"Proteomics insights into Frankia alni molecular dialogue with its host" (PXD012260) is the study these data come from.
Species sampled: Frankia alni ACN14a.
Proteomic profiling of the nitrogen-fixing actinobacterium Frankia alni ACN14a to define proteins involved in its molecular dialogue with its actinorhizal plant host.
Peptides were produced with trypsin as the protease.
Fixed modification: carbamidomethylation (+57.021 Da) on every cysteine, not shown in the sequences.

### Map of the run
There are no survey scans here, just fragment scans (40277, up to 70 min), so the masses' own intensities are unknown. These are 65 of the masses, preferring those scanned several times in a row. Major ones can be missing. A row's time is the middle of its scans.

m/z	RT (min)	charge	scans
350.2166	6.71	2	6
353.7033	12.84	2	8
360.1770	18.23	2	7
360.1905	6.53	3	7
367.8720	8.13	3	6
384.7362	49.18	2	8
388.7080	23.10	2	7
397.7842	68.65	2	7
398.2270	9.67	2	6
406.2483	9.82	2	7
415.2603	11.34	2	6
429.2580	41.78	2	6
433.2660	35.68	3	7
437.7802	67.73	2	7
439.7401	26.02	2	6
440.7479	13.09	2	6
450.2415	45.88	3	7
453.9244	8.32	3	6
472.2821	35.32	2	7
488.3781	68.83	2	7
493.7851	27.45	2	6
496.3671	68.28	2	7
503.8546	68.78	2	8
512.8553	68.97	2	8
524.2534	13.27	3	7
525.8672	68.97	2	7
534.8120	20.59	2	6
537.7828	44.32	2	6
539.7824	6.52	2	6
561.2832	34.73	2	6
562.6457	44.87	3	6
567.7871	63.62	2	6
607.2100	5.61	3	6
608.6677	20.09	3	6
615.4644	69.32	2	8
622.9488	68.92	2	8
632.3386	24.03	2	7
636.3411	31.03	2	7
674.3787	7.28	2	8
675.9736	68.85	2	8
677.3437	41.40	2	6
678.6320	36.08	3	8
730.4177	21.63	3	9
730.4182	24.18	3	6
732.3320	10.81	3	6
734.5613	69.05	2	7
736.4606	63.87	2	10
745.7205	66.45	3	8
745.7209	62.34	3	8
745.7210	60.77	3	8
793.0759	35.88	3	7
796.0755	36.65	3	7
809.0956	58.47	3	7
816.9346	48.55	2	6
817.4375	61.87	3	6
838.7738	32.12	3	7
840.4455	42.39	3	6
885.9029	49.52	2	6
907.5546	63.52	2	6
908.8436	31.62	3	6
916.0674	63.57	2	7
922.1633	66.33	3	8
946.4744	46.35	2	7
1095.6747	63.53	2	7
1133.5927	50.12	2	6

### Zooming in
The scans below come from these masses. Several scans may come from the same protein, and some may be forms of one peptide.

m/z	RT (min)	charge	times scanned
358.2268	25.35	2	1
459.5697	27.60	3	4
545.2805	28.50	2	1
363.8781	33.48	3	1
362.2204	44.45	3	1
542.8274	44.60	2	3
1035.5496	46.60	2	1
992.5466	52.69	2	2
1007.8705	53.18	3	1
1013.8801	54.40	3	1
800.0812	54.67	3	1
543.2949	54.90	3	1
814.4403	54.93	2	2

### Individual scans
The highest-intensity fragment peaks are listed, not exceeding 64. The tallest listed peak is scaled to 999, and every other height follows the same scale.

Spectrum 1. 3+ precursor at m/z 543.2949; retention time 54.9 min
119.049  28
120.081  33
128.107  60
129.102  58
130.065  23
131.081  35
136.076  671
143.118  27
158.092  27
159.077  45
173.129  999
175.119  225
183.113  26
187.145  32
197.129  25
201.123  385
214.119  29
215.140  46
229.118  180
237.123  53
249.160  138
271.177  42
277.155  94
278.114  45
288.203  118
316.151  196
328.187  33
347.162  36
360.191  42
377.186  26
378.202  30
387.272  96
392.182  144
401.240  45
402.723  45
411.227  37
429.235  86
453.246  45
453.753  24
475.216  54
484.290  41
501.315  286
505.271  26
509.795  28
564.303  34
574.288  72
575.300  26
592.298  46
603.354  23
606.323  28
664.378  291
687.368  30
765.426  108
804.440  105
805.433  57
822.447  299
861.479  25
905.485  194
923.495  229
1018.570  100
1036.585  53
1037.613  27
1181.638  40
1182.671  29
Fragment ions: {"internal-TG-CO": 131.081, "imm. Y": 136.076, "y1-NH3": 158.092, "internal-TG": 159.077, "a2": 173.129, "y1": 175.119, "b2-H2O": 183.113, "internal-LT-CO": 187.145, "internal-LT-H2O": 197.129, "b2": 201.123, "internal-NV": 214.119, "internal-LT": 215.140, "internal-DL": 229.118, "internal-LY-CO": 249.160, "y2-NH3": 271.177, "internal-LY": 277.155, "internal-YN": 278.114, "y2": 288.203, "b3": 316.151, "internal-VDL": 328.187, "internal-YLT-H2O": 360.191, "internal-YLT": 378.202, "y3": 387.272, "internal-DLY": 392.182, "a4": 401.240, "y7-H2O++": 402.723, "b4-H2O": 411.227, "b4": 429.235, "y8-H2O++": 453.246, "y4-NH3": 484.290, "y4": 501.315, "a5": 564.303, "b5-H2O": 574.288, "b5": 592.298, "y5": 664.378, "b6-H2O": 687.368, "y6": 765.426, "y7-H2O": 804.440, "y7": 822.447, "y8-H2O": 905.485, "y8": 923.495, "y9-H2O": 1018.570, "y9": 1036.585, "y10-H2O": 1181.638}
Likeliest peptide: TVDLYLTGTYNVLR
Conf.: secure
Protein: 3-hydroxyacyl-CoA dehydrogenase type II (Short-chain type dehydrogenase/reductase) (FRAAL3518, Q0RJZ9)

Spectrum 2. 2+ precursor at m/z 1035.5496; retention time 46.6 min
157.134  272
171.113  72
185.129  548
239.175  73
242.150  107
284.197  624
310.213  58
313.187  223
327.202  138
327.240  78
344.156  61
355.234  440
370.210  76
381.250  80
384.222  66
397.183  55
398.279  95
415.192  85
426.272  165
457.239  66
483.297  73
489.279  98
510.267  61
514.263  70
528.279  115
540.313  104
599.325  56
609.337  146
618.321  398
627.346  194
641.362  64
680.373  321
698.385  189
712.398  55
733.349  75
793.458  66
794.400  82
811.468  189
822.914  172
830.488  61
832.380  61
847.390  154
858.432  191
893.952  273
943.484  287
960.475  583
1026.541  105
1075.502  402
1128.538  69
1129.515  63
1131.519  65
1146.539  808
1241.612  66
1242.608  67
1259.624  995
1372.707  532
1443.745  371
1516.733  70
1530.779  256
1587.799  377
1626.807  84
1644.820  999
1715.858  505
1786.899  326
Fragment ions: {"a2": 157.134, "internal-VA": 171.113, "b2": 185.129, "internal-VAA": 242.150, "b3": 284.197, "a4": 327.240, "b4": 355.234, "a5": 398.279, "b5": 426.272, "b6": 483.297, "y4": 489.279, "b7": 540.313, "b8-H2O": 609.337, "y5": 618.321, "b8": 627.346, "b9-H2O": 680.373, "b9": 698.385, "y6": 733.349, "b10-H2O": 793.458, "y15++": 794.400, "b10": 811.468, "y16++": 822.914, "y7": 847.390, "y17++": 858.432, "y18++": 893.952, "y19++": 943.484, "y8": 960.475, "precursor-H2O++": 1026.541, "y9": 1075.502, "y10-H2O": 1128.538, "y10-NH3": 1129.515, "y10": 1146.539, "y11-H2O": 1241.612, "y11-NH3": 1242.608, "y11": 1259.624, "y12": 1372.707, "y13": 1443.745, "y14": 1530.779, "y15": 1587.799, "y16-H2O": 1626.807, "y16": 1644.820, "y17": 1715.858, "y18": 1786.899}
Likeliest peptide: AIVAAGGSAIIADLNDERGEK
Conf.: secure
Protein: 3-hydroxyacyl-CoA dehydrogenase type II (Short-chain type dehydrogenase/reductase) (FRAAL3518, Q0RJZ9)

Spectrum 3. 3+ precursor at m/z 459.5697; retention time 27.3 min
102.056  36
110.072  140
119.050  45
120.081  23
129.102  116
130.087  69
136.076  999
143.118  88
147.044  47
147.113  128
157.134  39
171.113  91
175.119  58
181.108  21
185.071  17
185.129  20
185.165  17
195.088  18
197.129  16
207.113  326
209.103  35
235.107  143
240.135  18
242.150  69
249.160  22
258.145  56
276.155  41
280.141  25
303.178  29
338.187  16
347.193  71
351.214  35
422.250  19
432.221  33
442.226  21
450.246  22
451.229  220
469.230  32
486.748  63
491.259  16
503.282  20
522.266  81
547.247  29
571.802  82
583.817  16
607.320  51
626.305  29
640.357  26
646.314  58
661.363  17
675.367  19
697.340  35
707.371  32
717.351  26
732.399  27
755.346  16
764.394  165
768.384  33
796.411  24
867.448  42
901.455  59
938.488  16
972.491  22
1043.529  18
Fragment ions: {"imm. E": 102.056, "imm. H": 110.072, "imm. F": 120.081, "y1-H2O": 129.102, "y1-NH3": 130.087, "imm. Y": 136.076, "internal-AV-CO": 143.118, "y1": 147.113, "internal-AV": 171.113, "internal-AH-CO": 181.108, "internal-HG": 195.088, "a2": 207.113, "internal-AH": 209.103, "b2": 235.107, "internal-AVA": 242.150, "y2-H2O": 258.145, "y2": 276.155, "internal-AAH": 280.141, "y3": 347.193, "y9-H2O++": 442.226, "y9++": 451.229, "y10++": 486.748, "y5": 503.282, "y11++": 522.266, "y12++": 571.802, "y13++": 607.320, "y7": 707.371, "y8": 764.394, "y9": 901.455, "y10": 972.491, "y11": 1043.529}
Likeliest peptide: YAVAAHGGFGVAEK
Conf.: secure
Protein: 3-hydroxyacyl-CoA dehydrogenase type II (Short-chain type dehydrogenase/reductase) (FRAAL3518, Q0RJZ9)

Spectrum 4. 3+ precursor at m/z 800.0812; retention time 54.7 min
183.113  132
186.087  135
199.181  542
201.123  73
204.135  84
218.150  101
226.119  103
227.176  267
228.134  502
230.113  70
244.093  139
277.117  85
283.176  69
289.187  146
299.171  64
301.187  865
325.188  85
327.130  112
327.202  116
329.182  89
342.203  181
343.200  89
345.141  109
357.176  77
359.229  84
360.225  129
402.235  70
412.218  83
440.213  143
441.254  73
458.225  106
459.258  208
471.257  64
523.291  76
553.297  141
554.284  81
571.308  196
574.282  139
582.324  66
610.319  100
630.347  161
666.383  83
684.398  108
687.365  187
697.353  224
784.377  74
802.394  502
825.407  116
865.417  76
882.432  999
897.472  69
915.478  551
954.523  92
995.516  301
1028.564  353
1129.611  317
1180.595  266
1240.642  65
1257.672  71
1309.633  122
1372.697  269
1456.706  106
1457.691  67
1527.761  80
Fragment ions: {"y2-NH3": 201.123, "y2": 218.150, "b3": 228.134, "y3": 289.187, "internal-GQI": 299.171, "b4": 327.202, "y4-NH3": 343.200, "y4": 360.225, "y5": 523.291, "b7-H2O": 582.324, "y6": 610.319, "b8": 687.365, "y7": 697.353, "y8": 825.407, "y9": 882.432, "y10": 995.516, "y12": 1180.595, "y13": 1309.633, "y14": 1456.706}
Likeliest peptide: GAVVTTASIAAFEGQIGQSSYAAAK
Conf.: secure
Protein: 3-hydroxyacyl-CoA dehydrogenase type II (Short-chain type dehydrogenase/reductase) (FRAAL3518, Q0RJZ9)
Another precursor seems to contribute: LLDQTLIDLDGTPGK (2+), giving y2 204.135, b2 227.176, y3 301.187, b3 342.203, y4 402.235, y5 459.258, b5 571.308, y6 574.282, b6 684.398, y8 802.394, y9 915.478, y10 1028.564, y11 1129.611, y12 1257.672, y13 1372.697

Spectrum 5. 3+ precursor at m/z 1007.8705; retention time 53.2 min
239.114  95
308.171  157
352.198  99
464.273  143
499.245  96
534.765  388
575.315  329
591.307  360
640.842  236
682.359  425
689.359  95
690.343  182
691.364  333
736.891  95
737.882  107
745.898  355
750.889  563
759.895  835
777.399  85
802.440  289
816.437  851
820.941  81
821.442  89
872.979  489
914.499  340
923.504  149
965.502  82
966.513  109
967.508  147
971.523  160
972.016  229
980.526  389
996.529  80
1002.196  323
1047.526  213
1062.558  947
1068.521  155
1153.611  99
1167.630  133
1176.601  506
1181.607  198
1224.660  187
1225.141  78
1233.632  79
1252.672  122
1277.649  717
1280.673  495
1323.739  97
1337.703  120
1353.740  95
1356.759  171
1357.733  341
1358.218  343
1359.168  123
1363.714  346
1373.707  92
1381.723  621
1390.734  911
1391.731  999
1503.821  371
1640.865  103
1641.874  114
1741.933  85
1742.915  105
Fragment ions: {"internal-TH": 239.114, "internal-LGH": 308.171, "internal-THI": 352.198, "b4": 464.273, "b9++": 499.245, "b10++": 534.765, "y5": 575.315, "b11++": 591.307, "b12++": 640.842, "b13-H2O++": 682.359, "y6": 689.359, "b13++": 691.364, "b14-H2O++": 750.889, "b14++": 759.895, "b7": 777.399, "y7": 802.440, "b15++": 816.437, "y14++": 820.941, "y14++ 13C": 821.442, "b16++": 872.979, "b17-H2O++": 914.499, "b17++": 923.504, "y8": 965.502, "b18-H2O++": 971.523, "b18-NH3++": 972.016, "b18++": 980.526, "precursor-NH3+++": 1002.196, "y9": 1062.558, "b10": 1068.521, "a11": 1153.611, "y10": 1176.601, "b11": 1181.607, "a12": 1252.672, "y11": 1277.649, "b12": 1280.673, "b13-H2O": 1363.714, "y12-NH3": 1373.707, "b13": 1381.723, "y12": 1390.734, "y12 13C": 1391.731, "y13": 1503.821, "y14": 1640.865, "y14 13C": 1641.874, "y15": 1741.933}
Likeliest peptide: RLGHPSEYGALVTHILTNPYLNGETIR
Conf.: secure
Protein: 3-hydroxyacyl-CoA dehydrogenase type II (Short-chain type dehydrogenase/reductase) (FRAAL3518, Q0RJZ9)

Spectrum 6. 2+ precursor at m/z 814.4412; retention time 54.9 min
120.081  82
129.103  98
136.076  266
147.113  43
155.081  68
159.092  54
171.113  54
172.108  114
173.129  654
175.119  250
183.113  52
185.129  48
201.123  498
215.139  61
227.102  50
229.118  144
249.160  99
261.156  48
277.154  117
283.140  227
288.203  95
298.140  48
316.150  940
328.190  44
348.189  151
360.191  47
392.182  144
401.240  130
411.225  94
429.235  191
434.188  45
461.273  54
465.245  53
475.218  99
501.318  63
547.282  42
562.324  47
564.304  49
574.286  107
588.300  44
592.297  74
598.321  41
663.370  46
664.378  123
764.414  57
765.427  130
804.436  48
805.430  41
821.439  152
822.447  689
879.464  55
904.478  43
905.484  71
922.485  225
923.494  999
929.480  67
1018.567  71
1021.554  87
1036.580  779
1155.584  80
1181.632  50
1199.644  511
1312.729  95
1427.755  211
Same neutral mass as scan 1, in a different charge state and at about the same time. Shared peaks include that scan's y1, y2, y4, y5, y6, y7, y8 and y9.
Fragment ions: {"imm. Y": 136.076, "a2": 173.129, "y1": 175.119, "b2-H2O": 183.113, "b2": 201.123, "internal-LT": 215.139, "internal-DL": 229.118, "internal-LY-CO": 249.160, "internal-LY": 277.154, "y2": 288.203, "b3-H2O": 298.140, "b3": 316.150, "internal-VDL": 328.190, "internal-DLY": 392.182, "a4": 401.240, "b4-H2O": 411.225, "b4": 429.235, "y4": 501.318, "a5": 564.304, "b5-H2O": 574.286, "b5": 592.297, "y5": 664.378, "y6": 765.427, "y7-H2O": 804.436, "precursor-H2O++": 805.430, "y7": 822.447, "y8-H2O": 905.484, "y8": 923.494, "y9-H2O": 1018.567, "y9": 1036.580, "y10-H2O": 1181.632, "y10": 1199.644, "y11": 1312.729, "y12": 1427.755}
Likeliest peptide: TVDLYLTGTYNVLR
Conf.: secure
Protein: 3-hydroxyacyl-CoA dehydrogenase type II (Short-chain type dehydrogenase/reductase) (FRAAL3518, Q0RJZ9)

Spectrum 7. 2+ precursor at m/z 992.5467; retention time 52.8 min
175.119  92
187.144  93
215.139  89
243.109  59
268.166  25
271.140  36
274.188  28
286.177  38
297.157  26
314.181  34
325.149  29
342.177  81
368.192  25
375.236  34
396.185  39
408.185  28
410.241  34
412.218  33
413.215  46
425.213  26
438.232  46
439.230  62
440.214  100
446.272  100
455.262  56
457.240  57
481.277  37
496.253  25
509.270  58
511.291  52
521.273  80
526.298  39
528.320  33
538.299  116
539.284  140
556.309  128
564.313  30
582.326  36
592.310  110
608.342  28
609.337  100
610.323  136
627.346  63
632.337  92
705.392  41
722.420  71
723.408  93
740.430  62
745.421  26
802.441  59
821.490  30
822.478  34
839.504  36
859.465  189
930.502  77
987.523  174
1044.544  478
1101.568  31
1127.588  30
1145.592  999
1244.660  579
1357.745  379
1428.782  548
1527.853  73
Fragment ions: {"y1": 175.119, "a2": 187.144, "b2": 215.139, "internal-AGN": 243.109, "b3-H2O": 268.166, "internal-GNV": 271.140, "y2": 274.188, "b3": 286.177, "internal-AGNV": 342.177, "y3": 375.236, "b5-H2O": 439.230, "b5-NH3": 440.214, "y4": 446.272, "b5": 457.240, "b6-H2O": 538.299, "b6-NH3": 539.284, "b6": 556.309, "b7-H2O": 609.337, "b7-NH3": 610.323, "b7": 627.346, "y6": 632.337, "b8-H2O": 722.420, "b8-NH3": 723.408, "b8": 740.430, "y7": 745.421, "y8": 802.441, "b9-H2O": 821.490, "b9-NH3": 822.478, "b9": 839.504, "y9": 859.465, "y10": 930.502, "y11": 987.523, "y12": 1044.544, "y13-H2O": 1127.588, "y13": 1145.592, "y14": 1244.660, "y15": 1357.745, "y16": 1428.782, "y17": 1527.853}
Likeliest peptide: TLAGNVALVTGGAGGLGEATVR
Conf.: secure
Protein: 3-hydroxyacyl-CoA dehydrogenase type II (Short-chain type dehydrogenase/reductase) (FRAAL3518, Q0RJZ9)

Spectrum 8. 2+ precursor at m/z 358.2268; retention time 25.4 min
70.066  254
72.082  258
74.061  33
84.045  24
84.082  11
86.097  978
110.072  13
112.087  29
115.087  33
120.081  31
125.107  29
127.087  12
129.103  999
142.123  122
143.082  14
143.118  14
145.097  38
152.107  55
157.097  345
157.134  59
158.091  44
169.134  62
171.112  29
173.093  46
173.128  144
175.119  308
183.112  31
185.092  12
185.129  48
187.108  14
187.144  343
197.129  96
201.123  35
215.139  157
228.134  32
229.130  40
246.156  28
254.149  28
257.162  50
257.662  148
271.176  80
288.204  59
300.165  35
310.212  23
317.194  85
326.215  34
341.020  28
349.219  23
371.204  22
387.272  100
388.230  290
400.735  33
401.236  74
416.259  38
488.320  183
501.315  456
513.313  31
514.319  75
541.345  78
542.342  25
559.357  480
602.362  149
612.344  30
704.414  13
Fragment ions: {"imm. T": 74.061, "imm. L/I": 86.097, "imm. R-NH3": 112.087, "internal-AA-CO": 115.087, "internal-AA": 143.082, "internal-LA-CO": 157.134, "y1-NH3": 158.091, "y1": 175.119, "internal-LA": 185.129, "a2": 187.144, "b2-H2O": 197.129, "b2": 215.139, "y2-NH3": 229.130, "y2": 246.156, "y3-NH3": 300.165, "b3-H2O": 310.212, "y3": 317.194, "precursor-H2O++": 349.219, "y4-NH3": 371.204, "y4": 388.230, "y5": 501.315, "y6": 602.362}
Likeliest peptide: LTLAAAR
Conf.: secure
Protein: 3-hydroxyacyl-CoA dehydrogenase type II (Short-chain type dehydrogenase/reductase) (FRAAL3518, Q0RJZ9)

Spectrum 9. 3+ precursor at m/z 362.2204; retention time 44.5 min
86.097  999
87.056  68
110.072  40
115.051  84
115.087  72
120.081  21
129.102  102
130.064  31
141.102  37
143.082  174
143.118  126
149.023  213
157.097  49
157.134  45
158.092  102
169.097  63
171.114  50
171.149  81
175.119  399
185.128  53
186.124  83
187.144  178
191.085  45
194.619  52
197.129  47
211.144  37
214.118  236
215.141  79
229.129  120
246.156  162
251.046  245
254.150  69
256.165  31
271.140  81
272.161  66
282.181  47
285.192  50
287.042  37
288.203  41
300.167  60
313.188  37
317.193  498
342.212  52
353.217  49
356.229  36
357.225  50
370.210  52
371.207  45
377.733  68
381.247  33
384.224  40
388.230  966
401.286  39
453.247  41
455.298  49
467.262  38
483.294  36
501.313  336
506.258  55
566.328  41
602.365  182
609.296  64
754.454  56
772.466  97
Against scan 8, the neutral mass is about 369.20 Da heavier. The peaks in common include scan 8's y1, y2, y3, y4, y5 and y6.
Fragment ions: {"imm. L/I": 86.097, "a2": 87.056, "b2": 115.051, "internal-AA-CO": 115.087, "internal-GV-CO": 129.102, "internal-AA": 143.082, "internal-GL-CO": 143.118, "internal-GV": 157.097, "internal-LA-CO": 157.134, "y1-NH3": 158.092, "internal-GL": 171.114, "y1": 175.119, "internal-LA": 185.128, "a3": 186.124, "internal-LT-CO": 187.144, "y4++": 194.619, "internal-LT-H2O": 197.129, "b3": 214.118, "internal-LT": 215.141, "y2-NH3": 229.129, "y2": 246.156, "internal-GLT-H2O": 254.150, "internal-GVV": 256.165, "internal-GLT": 272.161, "a4": 285.192, "y3-NH3": 300.167, "b4": 313.188, "y3": 317.193, "a5": 342.212, "b5": 370.210, "y4-NH3": 371.207, "y8-H2O++": 377.733, "y4": 388.230, "a6": 455.298, "b6": 483.294, "y5": 501.313, "b7-H2O": 566.328, "y6": 602.365, "y8-H2O": 754.454, "y8": 772.466}
Likeliest peptide: GGVVGLTLAAAR
Conf.: secure
Protein: 3-hydroxyacyl-CoA dehydrogenase type II (Short-chain type dehydrogenase/reductase) (FRAAL3518, Q0RJZ9)

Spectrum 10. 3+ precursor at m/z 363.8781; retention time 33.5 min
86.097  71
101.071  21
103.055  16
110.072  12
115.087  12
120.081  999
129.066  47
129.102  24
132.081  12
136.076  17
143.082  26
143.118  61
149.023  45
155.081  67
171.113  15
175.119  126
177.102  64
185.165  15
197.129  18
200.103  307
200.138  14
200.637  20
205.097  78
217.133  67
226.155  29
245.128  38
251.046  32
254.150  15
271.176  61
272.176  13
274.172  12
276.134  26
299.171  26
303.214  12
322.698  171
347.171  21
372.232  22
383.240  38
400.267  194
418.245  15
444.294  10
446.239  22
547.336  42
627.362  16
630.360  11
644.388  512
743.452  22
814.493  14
Fragment ions: {"internal-GA-CO": 101.071, "internal-AA-CO": 115.087, "imm. F": 120.081, "internal-GA": 129.066, "internal-AA": 143.082, "internal-AV-CO": 143.118, "internal-AV": 171.113, "y1": 175.119, "a2": 177.102, "internal-VP": 197.129, "internal-GAA": 200.103, "y3++": 200.637, "b2": 205.097, "internal-PF-CO": 217.133, "internal-PK": 226.155, "internal-PF": 245.128, "y4++": 274.172, "b3": 276.134, "internal-GAAV": 299.171, "y2": 303.214, "y5++": 322.698, "b4": 347.171, "y6++": 372.232, "y3-NH3": 383.240, "y3": 400.267, "a5": 418.245, "b5": 446.239, "y4": 547.336, "y5-NH3": 627.362, "y5": 644.388, "y6": 743.452, "y7": 814.493}
Likeliest peptide: FGAAVPFPKR
Conf.: secure
Protein: 3-hydroxyacyl-CoA dehydrogenase type II (Short-chain type dehydrogenase/reductase) (FRAAL3518, Q0RJZ9)

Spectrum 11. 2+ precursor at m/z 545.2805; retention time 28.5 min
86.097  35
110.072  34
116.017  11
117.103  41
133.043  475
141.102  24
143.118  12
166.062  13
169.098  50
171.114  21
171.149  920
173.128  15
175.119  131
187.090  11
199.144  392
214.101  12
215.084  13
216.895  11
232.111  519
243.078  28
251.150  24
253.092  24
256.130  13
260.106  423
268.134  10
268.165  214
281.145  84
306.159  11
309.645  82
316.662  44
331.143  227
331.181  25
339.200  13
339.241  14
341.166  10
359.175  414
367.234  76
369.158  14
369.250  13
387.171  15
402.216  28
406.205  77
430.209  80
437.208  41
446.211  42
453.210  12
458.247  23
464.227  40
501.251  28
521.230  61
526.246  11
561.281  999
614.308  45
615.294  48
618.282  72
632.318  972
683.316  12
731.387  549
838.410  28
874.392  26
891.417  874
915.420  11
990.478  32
Fragment ions: {"imm. C(cam)": 133.043, "internal-AP-CO": 141.102, "internal-VA-CO": 143.118, "internal-AP": 169.098, "internal-VA": 171.114, "a2": 171.149, "y1": 175.119, "b2": 199.144, "internal-VC-CO": 232.111, "internal-PGT": 256.130, "internal-VC": 260.106, "internal-VAP": 268.165, "y5++": 281.145, "y2": 306.159, "y6++": 316.662, "internal-CVA": 331.143, "a3": 331.181, "b3-H2O": 341.166, "b3": 359.175, "internal-PGTM": 387.171, "internal-VCVA": 430.209, "y8-H2O++": 437.208, "y8++": 446.211, "b4": 458.247, "y4": 464.227, "y5": 561.281, "y6-H2O": 614.308, "y6-NH3": 615.294, "y6": 632.318, "y7": 731.387, "y8-NH3": 874.392, "y8": 891.417, "y9": 990.478}
Likeliest peptide: VVCVAPGTMR
Conf.: secure
Protein: 3-hydroxyacyl-CoA dehydrogenase type II (Short-chain type dehydrogenase/reductase) (FRAAL3518, Q0RJZ9)
Another precursor seems to contribute: TVHDFTVDTPDGSSR (3+), giving y4 406.205, b4 453.210, y5 521.230, y6 618.282, b8 915.420

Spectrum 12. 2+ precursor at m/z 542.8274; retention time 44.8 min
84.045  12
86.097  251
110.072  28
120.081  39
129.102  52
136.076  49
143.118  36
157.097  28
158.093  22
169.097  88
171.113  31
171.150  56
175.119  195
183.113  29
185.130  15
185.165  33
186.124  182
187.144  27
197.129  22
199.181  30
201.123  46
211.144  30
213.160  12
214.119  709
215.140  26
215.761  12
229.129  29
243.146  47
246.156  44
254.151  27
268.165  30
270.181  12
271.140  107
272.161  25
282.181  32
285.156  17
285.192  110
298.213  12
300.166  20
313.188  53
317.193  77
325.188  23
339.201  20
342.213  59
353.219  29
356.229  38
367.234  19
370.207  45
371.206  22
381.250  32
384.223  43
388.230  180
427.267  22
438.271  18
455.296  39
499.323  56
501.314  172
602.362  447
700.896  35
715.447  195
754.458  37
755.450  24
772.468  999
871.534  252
The same neutral mass as scan 9, in a different charge state and at about the same time. Shared peaks include scan 9's b5, y1, y2, y3, y4, y5, y6 and y8.
Fragment ions: {"imm. L/I": 86.097, "internal-GV-CO": 129.102, "internal-GL-CO": 143.118, "internal-GV": 157.097, "y1-NH3": 158.093, "internal-GL": 171.113, "y1": 175.119, "internal-LA": 185.130, "a3": 186.124, "internal-LT-CO": 187.144, "internal-LT-H2O": 197.129, "b3": 214.119, "internal-LT": 215.140, "y2-NH3": 229.129, "y2": 246.156, "internal-GLT-H2O": 254.151, "internal-VGL": 270.181, "internal-GLT": 272.161, "a4": 285.192, "y3-NH3": 300.166, "b4": 313.188, "y3": 317.193, "a5": 342.213, "b5": 370.207, "y4-NH3": 371.206, "y4": 388.230, "y9-H2O++": 427.267, "y5": 501.314, "y6": 602.362, "y7": 715.447, "y8-H2O": 754.458, "y8": 772.468, "y9": 871.534}
Likeliest peptide: GGVVGLTLAAAR
Conf.: secure
Protein: 3-hydroxyacyl-CoA dehydrogenase type II (Short-chain type dehydrogenase/reductase) (FRAAL3518, Q0RJZ9)

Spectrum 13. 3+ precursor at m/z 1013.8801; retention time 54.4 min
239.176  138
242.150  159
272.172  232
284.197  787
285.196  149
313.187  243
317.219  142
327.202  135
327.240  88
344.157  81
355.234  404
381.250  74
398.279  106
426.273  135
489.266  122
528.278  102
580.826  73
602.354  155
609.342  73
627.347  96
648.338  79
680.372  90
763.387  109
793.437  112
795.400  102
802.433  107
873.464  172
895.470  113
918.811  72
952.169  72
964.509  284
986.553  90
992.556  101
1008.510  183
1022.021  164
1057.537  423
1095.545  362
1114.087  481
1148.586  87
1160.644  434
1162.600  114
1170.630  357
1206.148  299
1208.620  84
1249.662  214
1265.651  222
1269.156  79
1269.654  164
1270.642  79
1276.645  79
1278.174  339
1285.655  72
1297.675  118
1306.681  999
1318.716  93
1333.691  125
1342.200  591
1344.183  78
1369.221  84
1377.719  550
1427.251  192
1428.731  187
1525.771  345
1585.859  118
Fragment ions: {"internal-VAA": 242.150, "b3": 284.197, "y3": 317.219, "a4": 327.240, "b4": 355.234, "a5": 398.279, "b5": 426.273, "y5": 489.266, "y6": 602.354, "b8-H2O": 609.342, "b8": 627.347, "b9-H2O": 680.372, "y15++": 793.437, "y8": 802.433, "y9": 873.464, "y28+++": 918.811, "y18++": 964.509, "y10": 986.553, "y19++": 1022.021, "y20++": 1057.537, "y21++": 1114.087, "y22++": 1170.630, "y23++": 1206.148, "y24++": 1249.662, "y25-H2O++": 1269.156, "y25-NH3++": 1269.654, "y25++": 1278.174, "y26-H2O++": 1297.675, "y26++": 1306.681, "y27-NH3++": 1333.691, "y27++": 1342.200, "y28-NH3++": 1369.221, "y28++": 1377.719, "y29++": 1427.251, "y15": 1585.859}
Likeliest peptide: AIVAAGGSAIIADLNDERGEKLAAELGDAVK as its M+2 isotope
Conf.: secure
Protein: 3-hydroxyacyl-CoA dehydrogenase type II (Short-chain type dehydrogenase/reductase) (FRAAL3518, Q0RJZ9)

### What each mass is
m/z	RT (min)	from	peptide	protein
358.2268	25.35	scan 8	LTLAAAR	3-hydroxyacyl-CoA dehydrogenase type II (Short-chain type dehydrogenase/reductase) (Q0RJZ9)
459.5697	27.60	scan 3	YAVAAHGGFGVAEK	3-hydroxyacyl-CoA dehydrogenase type II (Short-chain type dehydrogenase/reductase) (Q0RJZ9)
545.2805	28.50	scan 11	VVCVAPGTMR	3-hydroxyacyl-CoA dehydrogenase type II (Short-chain type dehydrogenase/reductase) (Q0RJZ9)
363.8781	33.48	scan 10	FGAAVPFPKR	3-hydroxyacyl-CoA dehydrogenase type II (Short-chain type dehydrogenase/reductase) (Q0RJZ9)
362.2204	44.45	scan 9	GGVVGLTLAAAR	3-hydroxyacyl-CoA dehydrogenase type II (Short-chain type dehydrogenase/reductase) (Q0RJZ9)
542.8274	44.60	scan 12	GGVVGLTLAAAR	3-hydroxyacyl-CoA dehydrogenase type II (Short-chain type dehydrogenase/reductase) (Q0RJZ9)
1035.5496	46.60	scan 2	AIVAAGGSAIIADLNDERGEK	3-hydroxyacyl-CoA dehydrogenase type II (Short-chain type dehydrogenase/reductase) (Q0RJZ9)
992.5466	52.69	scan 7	TLAGNVALVTGGAGGLGEATVR	3-hydroxyacyl-CoA dehydrogenase type II (Short-chain type dehydrogenase/reductase) (Q0RJZ9)
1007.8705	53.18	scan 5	RLGHPSEYGALVTHILTNPYLNGETIR	3-hydroxyacyl-CoA dehydrogenase type II (Short-chain type dehydrogenase/reductase) (Q0RJZ9)
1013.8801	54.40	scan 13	AIVAAGGSAIIADLNDERGEKLAAELGDAVK as its M+2 isotope	3-hydroxyacyl-CoA dehydrogenase type II (Short-chain type dehydrogenase/reductase) (Q0RJZ9)
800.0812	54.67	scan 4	GAVVTTASIAAFEGQIGQSSYAAAK	3-hydroxyacyl-CoA dehydrogenase type II (Short-chain type dehydrogenase/reductase) (Q0RJZ9)
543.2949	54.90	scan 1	TVDLYLTGTYNVLR	3-hydroxyacyl-CoA dehydrogenase type II (Short-chain type dehydrogenase/reductase) (Q0RJZ9)
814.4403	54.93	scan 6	TVDLYLTGTYNVLR	3-hydroxyacyl-CoA dehydrogenase type II (Short-chain type dehydrogenase/reductase) (Q0RJZ9)

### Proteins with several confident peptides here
- Scans 1, 2, 3, 4, 5, 6, 7, 8, 9, 10, 11, 12 and 13: 11 peptides of 3-hydroxyacyl-CoA dehydrogenase type II (Short-chain type dehydrogenase/reductase) (FRAAL3518, Q0RJZ9). These scans cover residues 2-54, 81-94, 111-124, 142-178, 187-196 and 211-246 of its 256 residues.